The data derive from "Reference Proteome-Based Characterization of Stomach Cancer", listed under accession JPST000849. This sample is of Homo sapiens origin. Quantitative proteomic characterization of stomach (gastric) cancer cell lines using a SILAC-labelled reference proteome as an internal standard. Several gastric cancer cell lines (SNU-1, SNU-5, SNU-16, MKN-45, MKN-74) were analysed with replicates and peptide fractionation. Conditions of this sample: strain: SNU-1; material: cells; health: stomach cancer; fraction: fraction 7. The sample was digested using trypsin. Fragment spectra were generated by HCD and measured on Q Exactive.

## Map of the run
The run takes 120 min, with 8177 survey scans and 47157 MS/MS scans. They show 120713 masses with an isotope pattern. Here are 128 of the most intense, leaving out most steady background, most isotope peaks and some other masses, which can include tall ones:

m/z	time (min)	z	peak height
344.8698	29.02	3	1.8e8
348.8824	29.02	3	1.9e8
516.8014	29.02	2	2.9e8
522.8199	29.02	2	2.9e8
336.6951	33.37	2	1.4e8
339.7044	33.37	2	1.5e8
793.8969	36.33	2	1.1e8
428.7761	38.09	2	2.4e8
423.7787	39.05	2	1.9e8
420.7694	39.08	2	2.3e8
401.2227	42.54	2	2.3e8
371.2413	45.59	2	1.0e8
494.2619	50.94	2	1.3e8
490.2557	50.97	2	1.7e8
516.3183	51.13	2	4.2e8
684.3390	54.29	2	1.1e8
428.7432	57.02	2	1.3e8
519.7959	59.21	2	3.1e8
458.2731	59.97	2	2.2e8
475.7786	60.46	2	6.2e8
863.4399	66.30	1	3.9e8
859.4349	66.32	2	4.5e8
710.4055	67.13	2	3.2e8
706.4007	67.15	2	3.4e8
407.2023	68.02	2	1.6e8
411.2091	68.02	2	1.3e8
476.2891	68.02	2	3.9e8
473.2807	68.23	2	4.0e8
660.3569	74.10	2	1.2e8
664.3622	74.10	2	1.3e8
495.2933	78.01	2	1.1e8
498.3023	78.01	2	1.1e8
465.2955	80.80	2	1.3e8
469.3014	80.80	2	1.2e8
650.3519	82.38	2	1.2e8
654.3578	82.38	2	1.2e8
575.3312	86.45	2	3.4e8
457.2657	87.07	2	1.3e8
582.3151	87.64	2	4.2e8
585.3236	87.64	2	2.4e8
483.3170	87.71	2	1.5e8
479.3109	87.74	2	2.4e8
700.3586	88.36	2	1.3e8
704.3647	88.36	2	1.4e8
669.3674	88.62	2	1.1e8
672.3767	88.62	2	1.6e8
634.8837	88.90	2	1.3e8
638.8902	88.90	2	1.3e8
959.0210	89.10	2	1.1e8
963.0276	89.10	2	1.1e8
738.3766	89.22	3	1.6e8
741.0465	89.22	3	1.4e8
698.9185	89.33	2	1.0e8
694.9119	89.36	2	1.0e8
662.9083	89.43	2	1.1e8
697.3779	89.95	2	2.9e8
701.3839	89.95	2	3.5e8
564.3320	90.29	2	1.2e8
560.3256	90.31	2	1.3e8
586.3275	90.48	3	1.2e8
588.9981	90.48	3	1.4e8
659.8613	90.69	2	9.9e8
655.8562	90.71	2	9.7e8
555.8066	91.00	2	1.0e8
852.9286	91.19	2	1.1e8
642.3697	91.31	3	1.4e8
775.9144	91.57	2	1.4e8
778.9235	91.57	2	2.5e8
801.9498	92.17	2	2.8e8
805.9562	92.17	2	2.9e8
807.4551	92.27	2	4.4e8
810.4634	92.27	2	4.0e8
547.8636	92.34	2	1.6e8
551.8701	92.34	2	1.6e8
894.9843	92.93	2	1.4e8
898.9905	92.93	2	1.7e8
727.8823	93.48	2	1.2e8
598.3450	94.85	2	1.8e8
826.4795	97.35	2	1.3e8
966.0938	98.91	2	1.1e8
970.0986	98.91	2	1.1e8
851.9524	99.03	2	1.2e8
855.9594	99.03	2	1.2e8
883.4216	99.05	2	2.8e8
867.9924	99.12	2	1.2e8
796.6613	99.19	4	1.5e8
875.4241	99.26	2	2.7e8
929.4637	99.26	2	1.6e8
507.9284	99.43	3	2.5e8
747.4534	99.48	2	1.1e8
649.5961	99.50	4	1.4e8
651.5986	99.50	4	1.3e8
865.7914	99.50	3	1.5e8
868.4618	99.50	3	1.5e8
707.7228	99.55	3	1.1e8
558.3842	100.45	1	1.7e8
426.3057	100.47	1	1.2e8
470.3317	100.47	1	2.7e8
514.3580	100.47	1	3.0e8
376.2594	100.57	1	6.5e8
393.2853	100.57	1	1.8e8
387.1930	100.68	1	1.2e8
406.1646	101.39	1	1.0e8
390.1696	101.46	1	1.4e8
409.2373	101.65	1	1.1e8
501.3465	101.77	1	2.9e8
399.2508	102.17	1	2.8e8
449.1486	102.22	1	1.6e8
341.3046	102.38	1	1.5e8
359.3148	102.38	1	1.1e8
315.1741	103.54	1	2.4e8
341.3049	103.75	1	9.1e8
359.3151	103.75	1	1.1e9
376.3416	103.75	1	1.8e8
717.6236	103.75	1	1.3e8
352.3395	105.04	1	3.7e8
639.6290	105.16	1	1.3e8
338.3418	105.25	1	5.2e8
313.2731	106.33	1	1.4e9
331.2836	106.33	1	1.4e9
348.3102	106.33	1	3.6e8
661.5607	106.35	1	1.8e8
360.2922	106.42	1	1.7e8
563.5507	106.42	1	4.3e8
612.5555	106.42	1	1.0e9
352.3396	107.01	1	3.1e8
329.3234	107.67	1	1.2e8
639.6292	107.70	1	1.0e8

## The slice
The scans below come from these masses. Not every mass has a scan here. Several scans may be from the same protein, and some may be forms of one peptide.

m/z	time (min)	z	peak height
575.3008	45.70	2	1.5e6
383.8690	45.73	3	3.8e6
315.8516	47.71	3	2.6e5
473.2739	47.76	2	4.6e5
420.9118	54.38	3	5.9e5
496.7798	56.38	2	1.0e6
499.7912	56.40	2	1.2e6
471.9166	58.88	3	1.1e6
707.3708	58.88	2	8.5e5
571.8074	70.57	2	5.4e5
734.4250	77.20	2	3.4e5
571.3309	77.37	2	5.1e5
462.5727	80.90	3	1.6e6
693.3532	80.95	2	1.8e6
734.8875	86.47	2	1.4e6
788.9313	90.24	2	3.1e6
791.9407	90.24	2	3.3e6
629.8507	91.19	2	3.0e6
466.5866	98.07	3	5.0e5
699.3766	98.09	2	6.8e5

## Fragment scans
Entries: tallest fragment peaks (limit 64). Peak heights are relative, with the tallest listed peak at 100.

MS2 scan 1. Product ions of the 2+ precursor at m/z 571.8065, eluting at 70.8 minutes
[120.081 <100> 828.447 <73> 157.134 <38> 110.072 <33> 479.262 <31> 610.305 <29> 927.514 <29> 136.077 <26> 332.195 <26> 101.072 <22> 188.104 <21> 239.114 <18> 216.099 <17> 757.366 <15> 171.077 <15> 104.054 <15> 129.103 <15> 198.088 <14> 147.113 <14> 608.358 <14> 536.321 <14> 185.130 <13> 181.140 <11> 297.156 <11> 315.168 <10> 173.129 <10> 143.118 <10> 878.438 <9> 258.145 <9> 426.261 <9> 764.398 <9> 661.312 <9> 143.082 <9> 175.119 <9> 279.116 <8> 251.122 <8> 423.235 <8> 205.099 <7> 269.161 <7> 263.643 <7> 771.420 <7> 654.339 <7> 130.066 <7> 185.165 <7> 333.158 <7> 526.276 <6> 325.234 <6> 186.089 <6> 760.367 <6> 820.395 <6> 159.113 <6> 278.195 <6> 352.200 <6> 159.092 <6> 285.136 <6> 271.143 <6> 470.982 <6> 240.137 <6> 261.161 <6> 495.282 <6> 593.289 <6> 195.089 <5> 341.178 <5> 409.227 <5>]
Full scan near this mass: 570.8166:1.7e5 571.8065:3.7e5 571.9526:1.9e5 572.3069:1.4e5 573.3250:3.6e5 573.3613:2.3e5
Putative peptide: NTVGYLQWR(+6)
Probability: 0.99
Runners-up: none
Source protein: DnaJ homolog subfamily C member 11 (DNAJC11, Q9NVH1)
Fragment annotation: Q immonium 101.072, Y immonium 136.077, W immonium 159.092, y1 181.140, a2 188.104, b2-H2O 198.088, b2 216.099, internal TVG-H2O 240.137, internal TVG 258.145, b3-H2O 297.156, b3 315.168, y3 495.282, y4 608.358, y5 771.420, y6 828.447, y7 927.514

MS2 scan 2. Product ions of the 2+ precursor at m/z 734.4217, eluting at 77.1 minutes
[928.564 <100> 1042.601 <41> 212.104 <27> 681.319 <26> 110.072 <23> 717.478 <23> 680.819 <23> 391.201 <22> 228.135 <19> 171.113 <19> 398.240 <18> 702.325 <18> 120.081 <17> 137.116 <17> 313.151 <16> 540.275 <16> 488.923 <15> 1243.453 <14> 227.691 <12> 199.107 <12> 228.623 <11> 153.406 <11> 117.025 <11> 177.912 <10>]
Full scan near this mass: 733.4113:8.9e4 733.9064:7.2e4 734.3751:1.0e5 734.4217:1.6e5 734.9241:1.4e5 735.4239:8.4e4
Putative peptide: TPNLNPNPLINVR(+6)
Probability: 0.85
Runners-up: none
Source protein: Membralin (TMEM259, Q4ZIN3)
Fragment annotation: a2 171.113, b2 199.107, internal PN 212.104, internal NL 228.135, b3 313.151, b5 540.275, y6 717.478, y8 928.564, y9 1042.601

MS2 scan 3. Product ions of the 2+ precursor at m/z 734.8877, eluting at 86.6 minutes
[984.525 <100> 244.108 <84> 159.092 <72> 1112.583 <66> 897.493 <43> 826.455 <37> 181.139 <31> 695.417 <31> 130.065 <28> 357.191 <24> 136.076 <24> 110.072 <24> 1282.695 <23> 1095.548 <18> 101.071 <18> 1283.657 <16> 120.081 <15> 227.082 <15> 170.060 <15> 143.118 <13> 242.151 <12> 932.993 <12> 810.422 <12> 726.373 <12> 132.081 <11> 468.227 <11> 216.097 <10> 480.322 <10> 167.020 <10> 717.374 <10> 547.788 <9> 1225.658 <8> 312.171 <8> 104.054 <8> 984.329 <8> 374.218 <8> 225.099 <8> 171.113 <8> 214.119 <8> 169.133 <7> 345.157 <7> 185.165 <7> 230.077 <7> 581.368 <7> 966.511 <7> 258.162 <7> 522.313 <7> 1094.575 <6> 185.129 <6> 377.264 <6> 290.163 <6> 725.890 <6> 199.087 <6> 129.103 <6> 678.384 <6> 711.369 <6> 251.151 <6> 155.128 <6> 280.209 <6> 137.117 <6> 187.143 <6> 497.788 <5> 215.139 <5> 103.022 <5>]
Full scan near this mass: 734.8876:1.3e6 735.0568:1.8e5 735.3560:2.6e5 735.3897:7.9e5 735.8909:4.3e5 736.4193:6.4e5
Putative peptide: WGIQSAMNTSIVR(+6)
Probability: 0.99
Runners-up: none
Source protein: DnaJ homolog subfamily C member 11 (DNAJC11, Q9NVH1)
Fragment annotation: Q immonium 101.071, M immonium 104.054, internal GI-CO 143.118, W immonium 159.092, internal GI 171.113, y1 181.139, internal QS 216.097, internal IQ 242.151, b2 244.108, y2 280.209, b3 357.191, b4-NH3 468.227, y4 480.322, y10-H2O^2+ 547.788, y5 581.368, y6-NH3 678.384, y6 695.417, precursor-H2O^2+ 725.890, precursor-NH3^2+ 726.373, y7 826.455, y8 897.493, y9-H2O 966.511, y9 984.525, y10-H2O 1094.575, y10-NH3 1095.548, y10 1112.583, y11 1225.658, y12 1282.695

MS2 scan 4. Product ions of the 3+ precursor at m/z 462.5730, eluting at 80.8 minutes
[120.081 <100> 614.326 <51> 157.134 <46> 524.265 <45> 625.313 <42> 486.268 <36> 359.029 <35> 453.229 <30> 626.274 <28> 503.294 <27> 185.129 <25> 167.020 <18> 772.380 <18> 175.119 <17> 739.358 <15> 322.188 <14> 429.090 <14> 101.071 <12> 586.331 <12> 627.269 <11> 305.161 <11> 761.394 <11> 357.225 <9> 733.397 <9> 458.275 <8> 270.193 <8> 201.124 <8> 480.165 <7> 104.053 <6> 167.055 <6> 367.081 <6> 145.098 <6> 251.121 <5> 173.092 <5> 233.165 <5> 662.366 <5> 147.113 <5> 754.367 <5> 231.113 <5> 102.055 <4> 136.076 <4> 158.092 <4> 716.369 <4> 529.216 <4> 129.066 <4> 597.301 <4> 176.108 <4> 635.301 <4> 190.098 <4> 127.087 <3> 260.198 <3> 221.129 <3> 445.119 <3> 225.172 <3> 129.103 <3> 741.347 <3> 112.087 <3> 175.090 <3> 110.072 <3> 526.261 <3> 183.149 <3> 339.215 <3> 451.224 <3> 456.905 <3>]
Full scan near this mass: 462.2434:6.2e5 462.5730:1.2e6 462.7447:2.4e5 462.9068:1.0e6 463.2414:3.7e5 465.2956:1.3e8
Putative peptide: RISEQFTAMFR
Probability: 0.99
Runners-up: none
Source protein: Tubulin beta-4B chain (TUBB4B, P68371) (or a close relative)
Fragment annotation: Q immonium 101.071, E immonium 102.055, M immonium 104.053, R-NH3 immonium 112.087, F immonium 120.081, b2-NH3^2+ 127.087, internal TA-CO 145.098, y1-NH3 158.092, internal TA 173.092, y1 175.119, internal IS 201.124, b2 270.193, y2-NH3 305.161, y2 322.188, b3-H2O 339.215, b3 357.225, y3 453.229, a4 458.275, b4 486.268, y4 524.265, a5 586.331, b5-NH3 597.301, b5 614.326, y5 625.313, a6 733.397, y6-H2O 754.367, b6 761.394, y6 772.380

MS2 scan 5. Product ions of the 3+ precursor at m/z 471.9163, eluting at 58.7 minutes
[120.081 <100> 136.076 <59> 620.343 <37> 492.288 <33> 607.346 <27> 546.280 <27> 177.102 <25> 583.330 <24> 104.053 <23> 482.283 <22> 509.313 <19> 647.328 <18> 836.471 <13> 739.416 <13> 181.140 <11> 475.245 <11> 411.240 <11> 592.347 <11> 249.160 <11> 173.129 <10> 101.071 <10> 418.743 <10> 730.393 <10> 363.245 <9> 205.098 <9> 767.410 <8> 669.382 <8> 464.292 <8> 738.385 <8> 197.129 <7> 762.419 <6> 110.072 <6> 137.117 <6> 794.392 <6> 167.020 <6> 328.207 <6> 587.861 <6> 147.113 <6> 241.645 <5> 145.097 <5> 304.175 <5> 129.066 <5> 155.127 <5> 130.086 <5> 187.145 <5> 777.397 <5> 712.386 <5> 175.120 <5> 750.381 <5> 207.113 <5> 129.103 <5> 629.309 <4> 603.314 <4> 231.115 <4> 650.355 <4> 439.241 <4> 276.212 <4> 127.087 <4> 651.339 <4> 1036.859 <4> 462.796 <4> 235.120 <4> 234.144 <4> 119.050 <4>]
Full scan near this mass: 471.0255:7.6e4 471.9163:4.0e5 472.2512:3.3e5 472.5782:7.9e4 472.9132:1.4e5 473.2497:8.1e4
Putative peptide: R(+6)ISEQFTAM(ox)FR(+6)
Probability: 0.99
Runners-up: none
Source protein: Tubulin beta-4B chain (TUBB4B, P68371) (or a close relative)
Fragment annotation: Q immonium 101.071, M immonium 104.053, F immonium 120.081, y1 181.140, b2 276.212, y2 328.207, b3 363.245, a4 464.292, y3 475.245, y4-CH4SO 482.283, b4 492.288, y4 546.280, y5-CH4SO 583.330, a5 592.347, b5-NH3 603.314, b5 620.343, y5-H2O 629.309, y5 647.328, y6-CH4SO 730.393, a6 739.416, b6-NH3 750.381, b6 767.410, y6 794.392

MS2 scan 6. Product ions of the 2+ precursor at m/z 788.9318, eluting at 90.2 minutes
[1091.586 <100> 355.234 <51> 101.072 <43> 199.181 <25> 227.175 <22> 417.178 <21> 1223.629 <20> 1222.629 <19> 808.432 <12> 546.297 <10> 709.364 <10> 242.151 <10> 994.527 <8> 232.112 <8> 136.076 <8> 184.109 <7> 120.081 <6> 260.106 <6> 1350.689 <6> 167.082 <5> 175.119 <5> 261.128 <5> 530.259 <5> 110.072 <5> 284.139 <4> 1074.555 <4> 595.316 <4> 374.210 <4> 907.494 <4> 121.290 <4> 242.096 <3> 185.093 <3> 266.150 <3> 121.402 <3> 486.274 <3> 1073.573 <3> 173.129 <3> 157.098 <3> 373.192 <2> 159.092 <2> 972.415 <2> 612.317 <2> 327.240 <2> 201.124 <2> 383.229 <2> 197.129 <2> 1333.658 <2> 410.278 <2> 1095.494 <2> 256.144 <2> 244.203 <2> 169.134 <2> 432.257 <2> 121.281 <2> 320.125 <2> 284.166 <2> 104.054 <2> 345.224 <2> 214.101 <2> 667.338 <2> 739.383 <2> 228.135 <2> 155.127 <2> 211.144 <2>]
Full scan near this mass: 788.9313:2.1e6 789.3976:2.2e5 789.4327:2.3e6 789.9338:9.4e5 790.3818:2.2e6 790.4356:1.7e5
Putative peptide: LLQMPSVVNYSGLR
Probability: 0.99
Runners-up: none
Source protein: Inverted formin-2 (INF2, Q27J81)
Fragment annotation: Q immonium 101.072, M immonium 104.054, Y immonium 136.076, internal PS-CO 157.098, internal PS-H2O 167.082, y1 175.119, internal PS 185.093, a2 199.181, b2 227.175, internal QM-CO 232.112, internal LQ 242.151, internal QM 260.106, a3 327.240, y3 345.224, b3 355.234, internal LQM 373.192, internal PSVV 383.229, y4 432.257, b4 486.274, y10^2+ 546.297, y5 595.316, y12-NH3^2+ 667.338, y6 709.364, y7 808.432, y8 907.494, y9 994.527, y10-H2O 1073.573, y10-NH3 1074.555, y10 1091.586, y11 1222.629, y11 13C 1223.629, y12-NH3 1333.658, y12 1350.689

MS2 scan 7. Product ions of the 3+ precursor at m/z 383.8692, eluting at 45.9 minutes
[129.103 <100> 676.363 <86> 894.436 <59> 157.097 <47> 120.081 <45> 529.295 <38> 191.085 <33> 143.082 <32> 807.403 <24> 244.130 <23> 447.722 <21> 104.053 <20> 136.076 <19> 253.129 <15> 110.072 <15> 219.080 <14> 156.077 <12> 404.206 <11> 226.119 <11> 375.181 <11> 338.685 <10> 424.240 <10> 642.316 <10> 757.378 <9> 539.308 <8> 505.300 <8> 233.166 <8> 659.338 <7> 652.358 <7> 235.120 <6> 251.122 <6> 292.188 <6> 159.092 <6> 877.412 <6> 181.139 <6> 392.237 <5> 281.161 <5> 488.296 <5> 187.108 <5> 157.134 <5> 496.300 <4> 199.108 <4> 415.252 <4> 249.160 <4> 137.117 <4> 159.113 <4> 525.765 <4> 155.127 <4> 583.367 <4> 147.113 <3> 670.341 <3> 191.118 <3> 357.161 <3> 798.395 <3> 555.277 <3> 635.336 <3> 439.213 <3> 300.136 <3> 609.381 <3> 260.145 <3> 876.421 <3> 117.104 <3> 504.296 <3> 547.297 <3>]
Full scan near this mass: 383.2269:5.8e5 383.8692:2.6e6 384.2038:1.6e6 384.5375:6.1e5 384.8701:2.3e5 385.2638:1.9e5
Putative peptide: VGVSMFNR(+6)PH
Probability: 0.99
Runners-up: none
Source protein: Transmembrane protein 14C (TMEM14C, Q9P0S9)
Fragment annotation: M immonium 104.053, H immonium 110.072, F immonium 120.081, a2 129.103, y1 156.077, b2 157.097, internal VS-CO 159.113, internal VS 187.108, internal SM-CO 191.085, internal SM 219.080, internal GVS-H2O 226.119, y2-H2O 235.120, internal GVS 244.130, y2 253.129, y5^2+ 338.685, y6^2+ 404.206, y3 415.252, internal FNR(+6) 424.240, y7^2+ 447.722, y9^2+ 525.765, y4 529.295, internal MFNR(+6) 555.277, y5-NH3 659.338, y5 676.363, y6 807.403, y7-H2O 876.421, y7-NH3 877.412, y7 894.436

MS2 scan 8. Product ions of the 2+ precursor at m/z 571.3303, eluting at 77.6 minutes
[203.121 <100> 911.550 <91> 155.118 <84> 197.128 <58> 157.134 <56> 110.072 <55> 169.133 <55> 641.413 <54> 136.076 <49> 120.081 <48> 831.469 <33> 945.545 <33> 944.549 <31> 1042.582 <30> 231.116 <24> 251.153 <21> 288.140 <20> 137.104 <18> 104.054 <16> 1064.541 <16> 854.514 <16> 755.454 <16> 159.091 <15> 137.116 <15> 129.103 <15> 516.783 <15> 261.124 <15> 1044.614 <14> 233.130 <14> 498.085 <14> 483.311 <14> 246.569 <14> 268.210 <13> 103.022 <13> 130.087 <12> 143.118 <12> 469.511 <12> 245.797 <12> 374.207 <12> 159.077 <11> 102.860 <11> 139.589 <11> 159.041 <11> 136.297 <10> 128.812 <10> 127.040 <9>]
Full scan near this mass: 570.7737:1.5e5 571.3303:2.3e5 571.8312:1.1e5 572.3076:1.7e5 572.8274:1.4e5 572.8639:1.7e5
Putative peptide: VMGVNPYILK(+8)
Probability: 0.99
Runners-up: none
Source protein: Ubiquinol-cytochrome c reductase complex assembly factor 1 (UQCC1, Q9NVA1)
Fragment annotation: M immonium 104.054, Y immonium 136.076, y1-H2O 137.116, a2 203.121, b2 231.116, y2 268.210, b3 288.140, internal PYI 374.207, y5 641.413, y6 755.454, y7 854.514, y8 911.550, y9 1042.582

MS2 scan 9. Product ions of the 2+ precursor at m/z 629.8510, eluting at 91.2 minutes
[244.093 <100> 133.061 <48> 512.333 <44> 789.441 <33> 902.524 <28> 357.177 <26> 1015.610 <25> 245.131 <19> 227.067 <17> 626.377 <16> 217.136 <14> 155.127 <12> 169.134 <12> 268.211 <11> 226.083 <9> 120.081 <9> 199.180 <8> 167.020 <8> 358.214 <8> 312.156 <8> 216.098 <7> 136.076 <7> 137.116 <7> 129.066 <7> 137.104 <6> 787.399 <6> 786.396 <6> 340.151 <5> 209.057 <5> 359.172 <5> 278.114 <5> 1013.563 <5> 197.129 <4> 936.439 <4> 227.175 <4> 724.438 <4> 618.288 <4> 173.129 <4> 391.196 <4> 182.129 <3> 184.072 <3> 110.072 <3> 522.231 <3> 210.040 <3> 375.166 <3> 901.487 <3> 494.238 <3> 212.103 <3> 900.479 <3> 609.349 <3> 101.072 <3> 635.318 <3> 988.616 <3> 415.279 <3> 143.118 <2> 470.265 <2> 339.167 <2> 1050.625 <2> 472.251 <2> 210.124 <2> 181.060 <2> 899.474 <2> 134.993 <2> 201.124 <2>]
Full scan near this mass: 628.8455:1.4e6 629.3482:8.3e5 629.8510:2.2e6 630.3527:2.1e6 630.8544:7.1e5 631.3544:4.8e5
Putative peptide: DQLLYNPFLK(+8)
Probability: 0.99
Runners-up: none
Source protein: Polypeptide N-acetylgalactosaminyltransferase 3 (GALNT3, Q14435)
Fragment annotation: Q immonium 101.072, F immonium 120.081, Y immonium 136.076, y1-H2O 137.116, y1 155.127, internal LL-CO 199.180, internal NP 212.103, a2 216.098, b2-H2O 226.083, b2-NH3 227.067, internal LL 227.175, b2 244.093, internal PF 245.131, y2 268.211, internal YN 278.114, b3-H2O 339.167, b3-NH3 340.151, b3 357.177, internal PFL 358.214, internal NPF 359.172, internal YNP 375.166, internal LYN 391.196, y3 415.279, b4 470.265, y4 512.333, internal YNPF 522.231, y5-NH3 609.349, y5 626.377, y6 789.441, y7 902.524, y8 1015.610

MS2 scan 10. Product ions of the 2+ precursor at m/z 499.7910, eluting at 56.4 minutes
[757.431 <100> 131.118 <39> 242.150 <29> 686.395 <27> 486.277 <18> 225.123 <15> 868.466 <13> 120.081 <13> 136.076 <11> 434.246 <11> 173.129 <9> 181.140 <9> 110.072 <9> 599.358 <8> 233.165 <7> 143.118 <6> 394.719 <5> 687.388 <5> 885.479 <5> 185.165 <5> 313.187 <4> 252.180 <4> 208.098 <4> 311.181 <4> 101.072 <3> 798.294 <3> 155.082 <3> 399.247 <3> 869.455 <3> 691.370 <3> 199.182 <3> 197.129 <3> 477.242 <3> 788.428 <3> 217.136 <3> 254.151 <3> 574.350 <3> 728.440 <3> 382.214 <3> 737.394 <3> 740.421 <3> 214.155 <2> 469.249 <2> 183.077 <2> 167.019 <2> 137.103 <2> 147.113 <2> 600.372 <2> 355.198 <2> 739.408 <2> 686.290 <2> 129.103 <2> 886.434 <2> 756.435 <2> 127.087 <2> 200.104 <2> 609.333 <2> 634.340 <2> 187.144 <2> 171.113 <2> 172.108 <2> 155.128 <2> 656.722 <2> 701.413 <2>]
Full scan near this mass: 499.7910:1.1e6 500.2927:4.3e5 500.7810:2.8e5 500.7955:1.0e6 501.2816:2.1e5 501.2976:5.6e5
Putative peptide: LQASISAFR(+6)
Probability: 0.99
Runners-up: none
Source protein: Inverted formin-2 (INF2, Q27J81)
Fragment annotation: Q immonium 101.072, F immonium 120.081, internal QA-CO 172.108, y1 181.140, internal QA 200.104, a2 214.155, b2-NH3 225.123, b2 242.150, y2-NH3 311.181, b3 313.187, b4-H2O 382.214, y3 399.247, y8-H2O^2+ 434.246, y4-NH3 469.249, y4 486.277, y5 599.358, y6 686.395, y7 757.431, y8-NH3 868.466, y8 885.479

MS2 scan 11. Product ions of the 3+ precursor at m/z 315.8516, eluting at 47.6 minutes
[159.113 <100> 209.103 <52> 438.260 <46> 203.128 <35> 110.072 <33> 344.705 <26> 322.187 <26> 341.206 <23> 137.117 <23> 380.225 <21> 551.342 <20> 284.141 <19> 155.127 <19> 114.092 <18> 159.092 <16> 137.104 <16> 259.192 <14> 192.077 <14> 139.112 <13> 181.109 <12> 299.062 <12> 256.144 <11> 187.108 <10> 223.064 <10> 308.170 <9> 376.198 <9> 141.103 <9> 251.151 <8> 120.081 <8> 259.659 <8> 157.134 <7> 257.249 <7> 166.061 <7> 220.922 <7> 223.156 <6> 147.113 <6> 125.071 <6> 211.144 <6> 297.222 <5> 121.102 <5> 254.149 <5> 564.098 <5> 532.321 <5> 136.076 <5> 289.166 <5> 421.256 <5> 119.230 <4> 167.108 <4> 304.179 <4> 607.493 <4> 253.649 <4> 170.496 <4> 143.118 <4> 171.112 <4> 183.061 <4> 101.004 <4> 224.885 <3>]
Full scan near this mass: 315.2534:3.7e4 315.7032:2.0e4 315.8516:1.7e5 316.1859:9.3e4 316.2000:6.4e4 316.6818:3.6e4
Putative peptide: SVAHLPWK(+8)
Probability: 0.99
Runners-up: none
Source protein: Lipid scramblase CLPTM1L (CLPTM1L, Q96KA5)
Fragment annotation: H immonium 110.072, y1-H2O 137.117, internal VA-CO 143.118, y1 155.127, W immonium 159.092, a2 159.113, internal VA 171.112, internal AH-CO 181.109, b2 187.108, internal AH 209.103, internal LP 211.144, internal HL-CO 223.156, internal HL 251.151, internal PW-CO 256.144, internal PW 284.141, internal VAH 308.170, internal AHL 322.187, y2 341.206, y5^2+ 344.705, y6^2+ 380.225, internal VAHL 421.256, y3 438.260, y4 551.342

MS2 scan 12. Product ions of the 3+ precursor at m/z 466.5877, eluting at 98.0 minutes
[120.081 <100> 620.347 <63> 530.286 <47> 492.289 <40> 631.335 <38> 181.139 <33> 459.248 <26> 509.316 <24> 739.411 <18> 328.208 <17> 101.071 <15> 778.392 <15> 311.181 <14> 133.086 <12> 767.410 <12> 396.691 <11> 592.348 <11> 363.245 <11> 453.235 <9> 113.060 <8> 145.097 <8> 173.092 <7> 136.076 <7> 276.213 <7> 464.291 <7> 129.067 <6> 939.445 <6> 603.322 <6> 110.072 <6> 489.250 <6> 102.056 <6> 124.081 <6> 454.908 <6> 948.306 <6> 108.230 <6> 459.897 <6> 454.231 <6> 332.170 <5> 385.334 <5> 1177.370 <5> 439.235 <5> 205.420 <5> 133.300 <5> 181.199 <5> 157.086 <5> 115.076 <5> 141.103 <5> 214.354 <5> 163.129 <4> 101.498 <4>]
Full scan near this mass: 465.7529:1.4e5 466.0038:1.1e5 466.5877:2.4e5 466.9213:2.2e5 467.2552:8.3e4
Compared with scan 5, this peptide measures about 15.99 Da lighter. The peaks in common include scan 5's b2, b3, b4, b5, b6, y1 and y2. Moved by the same mass: that scan's y3 to 459.248, y4 to 530.286, y5 to 631.335.
Putative peptide: R(+6)ISEQFTAMFR(+6)
Probability: 0.90
Runners-up: none
Source protein: Tubulin beta-4B chain (TUBB4B, P68371) (or a close relative)
Fragment annotation: Q immonium 101.071, E immonium 102.056, F immonium 120.081, internal TA-CO 145.097, y1-H2O 163.129, internal TA 173.092, y1 181.139, b2 276.213, y2-NH3 311.181, y2 328.208, b3 363.245, y3 459.248, a4 464.291, b4 492.289, y4 530.286, a5 592.348, b5-NH3 603.322, b5 620.347, y5 631.335, b6 767.410

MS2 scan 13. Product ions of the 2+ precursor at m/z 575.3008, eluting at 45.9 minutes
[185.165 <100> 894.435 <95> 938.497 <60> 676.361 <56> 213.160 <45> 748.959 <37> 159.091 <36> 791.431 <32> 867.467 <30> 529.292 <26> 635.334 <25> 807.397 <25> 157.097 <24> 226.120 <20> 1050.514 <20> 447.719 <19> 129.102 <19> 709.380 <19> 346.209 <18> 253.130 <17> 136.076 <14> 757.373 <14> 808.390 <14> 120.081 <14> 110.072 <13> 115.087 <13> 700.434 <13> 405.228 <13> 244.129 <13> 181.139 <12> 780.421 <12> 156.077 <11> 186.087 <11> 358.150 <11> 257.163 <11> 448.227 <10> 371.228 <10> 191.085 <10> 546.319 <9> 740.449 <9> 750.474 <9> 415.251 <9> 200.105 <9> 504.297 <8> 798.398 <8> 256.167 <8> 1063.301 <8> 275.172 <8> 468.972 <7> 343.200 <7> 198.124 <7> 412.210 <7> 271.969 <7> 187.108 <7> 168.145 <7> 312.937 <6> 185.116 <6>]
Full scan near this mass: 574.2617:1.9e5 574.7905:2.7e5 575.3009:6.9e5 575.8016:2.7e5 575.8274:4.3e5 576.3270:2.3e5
Same neutral mass as scan 7, at another charge and at about the same time. Recurring here: scan 7's y1, y2, y3, y4, y5, y6, y7 and y7^2+.
Putative peptide: VGVSMFNR(+6)PH
Probability: 0.99
Runners-up: none
Source protein: Transmembrane protein 14C (TMEM14C, Q9P0S9)
Fragment annotation: H immonium 110.072, F immonium 120.081, a2 129.102, y1 156.077, b2 157.097, internal GVS-H2O 226.120, internal GVS 244.129, y2 253.130, b3 256.167, b4 343.200, y3 415.251, y7^2+ 447.719, y4 529.292, y5 676.361, y6 807.397, y7 894.435, y9 1050.514

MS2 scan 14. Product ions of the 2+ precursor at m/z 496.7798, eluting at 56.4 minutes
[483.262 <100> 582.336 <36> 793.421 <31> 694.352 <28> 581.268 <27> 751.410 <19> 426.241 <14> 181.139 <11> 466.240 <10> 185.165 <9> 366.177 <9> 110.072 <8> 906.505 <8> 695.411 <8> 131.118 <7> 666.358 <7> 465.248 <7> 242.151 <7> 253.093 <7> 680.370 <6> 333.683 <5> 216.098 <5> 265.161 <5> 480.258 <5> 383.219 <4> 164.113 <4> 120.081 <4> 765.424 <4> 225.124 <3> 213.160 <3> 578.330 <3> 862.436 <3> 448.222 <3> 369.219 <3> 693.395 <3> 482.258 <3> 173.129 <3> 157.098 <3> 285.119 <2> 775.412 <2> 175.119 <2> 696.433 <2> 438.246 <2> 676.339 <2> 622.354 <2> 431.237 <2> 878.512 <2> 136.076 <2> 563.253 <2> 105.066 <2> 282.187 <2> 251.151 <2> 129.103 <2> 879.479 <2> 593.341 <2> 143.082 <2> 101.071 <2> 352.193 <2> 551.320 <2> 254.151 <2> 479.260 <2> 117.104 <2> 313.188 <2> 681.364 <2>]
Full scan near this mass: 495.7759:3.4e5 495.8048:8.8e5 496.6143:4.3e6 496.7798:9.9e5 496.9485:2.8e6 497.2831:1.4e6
Against scan 10, this peptide measures about 6.02 Da lighter. The peaks in common include scan 10's b2 and b3. Moved by the same mass: that scan's y1 to 175.119, y4 to 480.258, y5 to 593.341, y6 to 680.370, y7 to 751.410.
Putative peptide: LQASISAFR
Probability: 0.90
Runners-up: none
Source protein: Inverted formin-2 (INF2, Q27J81)
Fragment annotation: Q immonium 101.071, F immonium 120.081, y1 175.119, b2-NH3 225.124, b2 242.151, b3 313.188, y8-H2O^2+ 431.237, y4 480.258, y5 593.341, y6 680.370, y7 751.410, y8-NH3 862.436

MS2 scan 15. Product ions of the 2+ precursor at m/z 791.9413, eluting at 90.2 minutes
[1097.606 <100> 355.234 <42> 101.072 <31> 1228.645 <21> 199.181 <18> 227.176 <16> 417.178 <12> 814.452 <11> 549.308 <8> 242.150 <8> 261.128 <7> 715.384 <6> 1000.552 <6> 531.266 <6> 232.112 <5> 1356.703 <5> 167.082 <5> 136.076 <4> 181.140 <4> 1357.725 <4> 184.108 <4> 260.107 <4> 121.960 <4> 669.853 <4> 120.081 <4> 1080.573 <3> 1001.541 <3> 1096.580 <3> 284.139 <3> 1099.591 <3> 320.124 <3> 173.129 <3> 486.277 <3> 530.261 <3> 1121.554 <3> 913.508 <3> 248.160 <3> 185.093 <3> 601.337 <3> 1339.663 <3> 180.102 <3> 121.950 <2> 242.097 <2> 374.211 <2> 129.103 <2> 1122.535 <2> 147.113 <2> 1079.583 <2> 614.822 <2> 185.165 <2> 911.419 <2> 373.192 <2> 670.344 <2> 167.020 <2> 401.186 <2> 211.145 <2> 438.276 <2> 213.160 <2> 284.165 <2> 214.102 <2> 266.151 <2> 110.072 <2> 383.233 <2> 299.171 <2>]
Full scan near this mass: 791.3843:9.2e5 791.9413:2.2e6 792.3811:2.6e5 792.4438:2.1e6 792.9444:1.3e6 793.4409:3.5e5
Relative to scan 6, this peptide measures about 6.02 Da heavier. The peaks in common include scan 6's b2, b3 and b4. Moved by the same mass: scan 6's y1 to 181.140, y4 to 438.276, y5 to 601.337, y6 to 715.384, y7 to 814.452.
Putative peptide: LLQMPSVVNYSGLR(+6)
Probability: 0.99
Runners-up: none
Source protein: Inverted formin-2 (INF2, Q27J81)
Fragment annotation: Q immonium 101.072, Y immonium 136.076, internal PS-H2O 167.082, y1 181.140, internal PS 185.093, a2 199.181, b2 227.176, internal QM-CO 232.112, internal LQ 242.150, internal QM 260.107, b3 355.234, internal LQM 373.192, y4 438.276, b4 486.277, y10^2+ 549.308, y5 601.337, y11^2+ 614.822, y12-H2O^2+ 669.853, y12-NH3^2+ 670.344, y6 715.384, y7 814.452, y9 1000.552, y10-NH3 1080.573, y10 1097.606, y11 1228.645, y12 1356.703

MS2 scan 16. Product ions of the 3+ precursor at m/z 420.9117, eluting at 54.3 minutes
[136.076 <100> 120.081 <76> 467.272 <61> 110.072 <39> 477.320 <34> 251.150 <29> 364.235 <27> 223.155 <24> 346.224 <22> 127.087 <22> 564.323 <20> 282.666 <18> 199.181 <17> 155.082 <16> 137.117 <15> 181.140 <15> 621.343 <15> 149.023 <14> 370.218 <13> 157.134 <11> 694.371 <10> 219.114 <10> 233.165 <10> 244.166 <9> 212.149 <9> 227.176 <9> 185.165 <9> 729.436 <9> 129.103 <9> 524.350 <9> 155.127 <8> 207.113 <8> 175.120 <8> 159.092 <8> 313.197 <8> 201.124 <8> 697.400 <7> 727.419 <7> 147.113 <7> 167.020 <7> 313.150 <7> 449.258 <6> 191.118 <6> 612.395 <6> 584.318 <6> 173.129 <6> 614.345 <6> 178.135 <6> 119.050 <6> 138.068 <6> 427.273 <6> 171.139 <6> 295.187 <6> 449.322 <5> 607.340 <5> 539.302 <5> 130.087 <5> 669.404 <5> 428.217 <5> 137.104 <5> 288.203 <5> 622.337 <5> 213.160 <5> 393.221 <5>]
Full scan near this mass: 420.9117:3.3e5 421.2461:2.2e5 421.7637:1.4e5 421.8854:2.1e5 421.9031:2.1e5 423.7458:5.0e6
Putative peptide: HILLYGPPGTGK(+8)
Probability: 0.50
Runners-up: HLLLYGPPGTGK(+8) (0.50)
Source protein: ATPase family AAA domain-containing protein 3B (ATAD3B, Q5T9A4) (or a close relative)
Fragment annotation (top candidate): H immonium 110.072, internal GP-CO 127.087, Y immonium 136.076, y1-H2O 137.117, internal GP 155.082, y1 155.127, internal IL-CO 199.181, y2 212.149, a2 223.155, internal IL 227.176, b2 251.150, y6^2+ 282.666, y3-H2O 295.187, internal PGTG 313.150, y3 313.197, b3-H2O 346.224, b3 364.235, y4 370.218, a4 449.322, y5 467.272, b4 477.320, y6 564.323, y7 621.343, b6 697.400

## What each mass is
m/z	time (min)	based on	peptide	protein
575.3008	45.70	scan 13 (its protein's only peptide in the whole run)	VGVSMFNR(+6)PH	TMEM14C (rests on one peptide)
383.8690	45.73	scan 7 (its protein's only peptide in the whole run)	VGVSMFNR(+6)PH	TMEM14C (rests on one peptide)
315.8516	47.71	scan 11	SVAHLPWK(+8)	CLPTM1L
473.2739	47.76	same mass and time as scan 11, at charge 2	SVAHLPWK(+8)	CLPTM1L
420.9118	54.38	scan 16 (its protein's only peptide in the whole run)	HILLYGPPGTGK(+8) (I or L uncertain)	ATAD3B (or a close relative) (rests on one peptide)
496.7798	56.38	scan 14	LQASISAFR	INF2
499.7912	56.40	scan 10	LQASISAFR(+6)	INF2
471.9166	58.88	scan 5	R(+6)ISEQFTAM(ox)FR(+6)	TUBB4B (or a close relative)
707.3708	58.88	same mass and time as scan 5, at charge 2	R(+6)ISEQFTAM(ox)FR(+6)	TUBB4B (or a close relative)
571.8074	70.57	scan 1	NTVGYLQWR(+6)	DNAJC11
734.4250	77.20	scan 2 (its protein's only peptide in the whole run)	TPNLNPNPLINVR(+6)	TMEM259 (rests on one peptide)
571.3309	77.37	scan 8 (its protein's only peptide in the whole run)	VMGVNPYILK(+8)	UQCC1 (rests on one peptide)
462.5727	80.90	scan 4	RISEQFTAMFR	TUBB4B (or a close relative)
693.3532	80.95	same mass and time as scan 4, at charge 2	RISEQFTAMFR	TUBB4B (or a close relative)
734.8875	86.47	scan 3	WGIQSAMNTSIVR(+6)	DNAJC11
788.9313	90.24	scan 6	LLQMPSVVNYSGLR	INF2
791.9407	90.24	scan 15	LLQMPSVVNYSGLR(+6)	INF2
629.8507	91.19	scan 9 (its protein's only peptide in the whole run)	DQLLYNPFLK(+8)	GALNT3 (rests on one peptide)
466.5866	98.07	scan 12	R(+6)ISEQFTAMFR(+6)	TUBB4B (or a close relative)
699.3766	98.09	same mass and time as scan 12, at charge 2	R(+6)ISEQFTAMFR(+6)	TUBB4B (or a close relative)

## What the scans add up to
- Scans 1 and 3: 2 peptides of DnaJ homolog subfamily C member 11 (DNAJC11, Q9NVH1). These scans cover residues 265-286 of its 559 residues.
- Scans 6, 10, 14 and 15: 2 peptides of Inverted formin-2 (INF2, Q27J81). These scans cover residues 41-54 and 869-877 of its 1249 residues.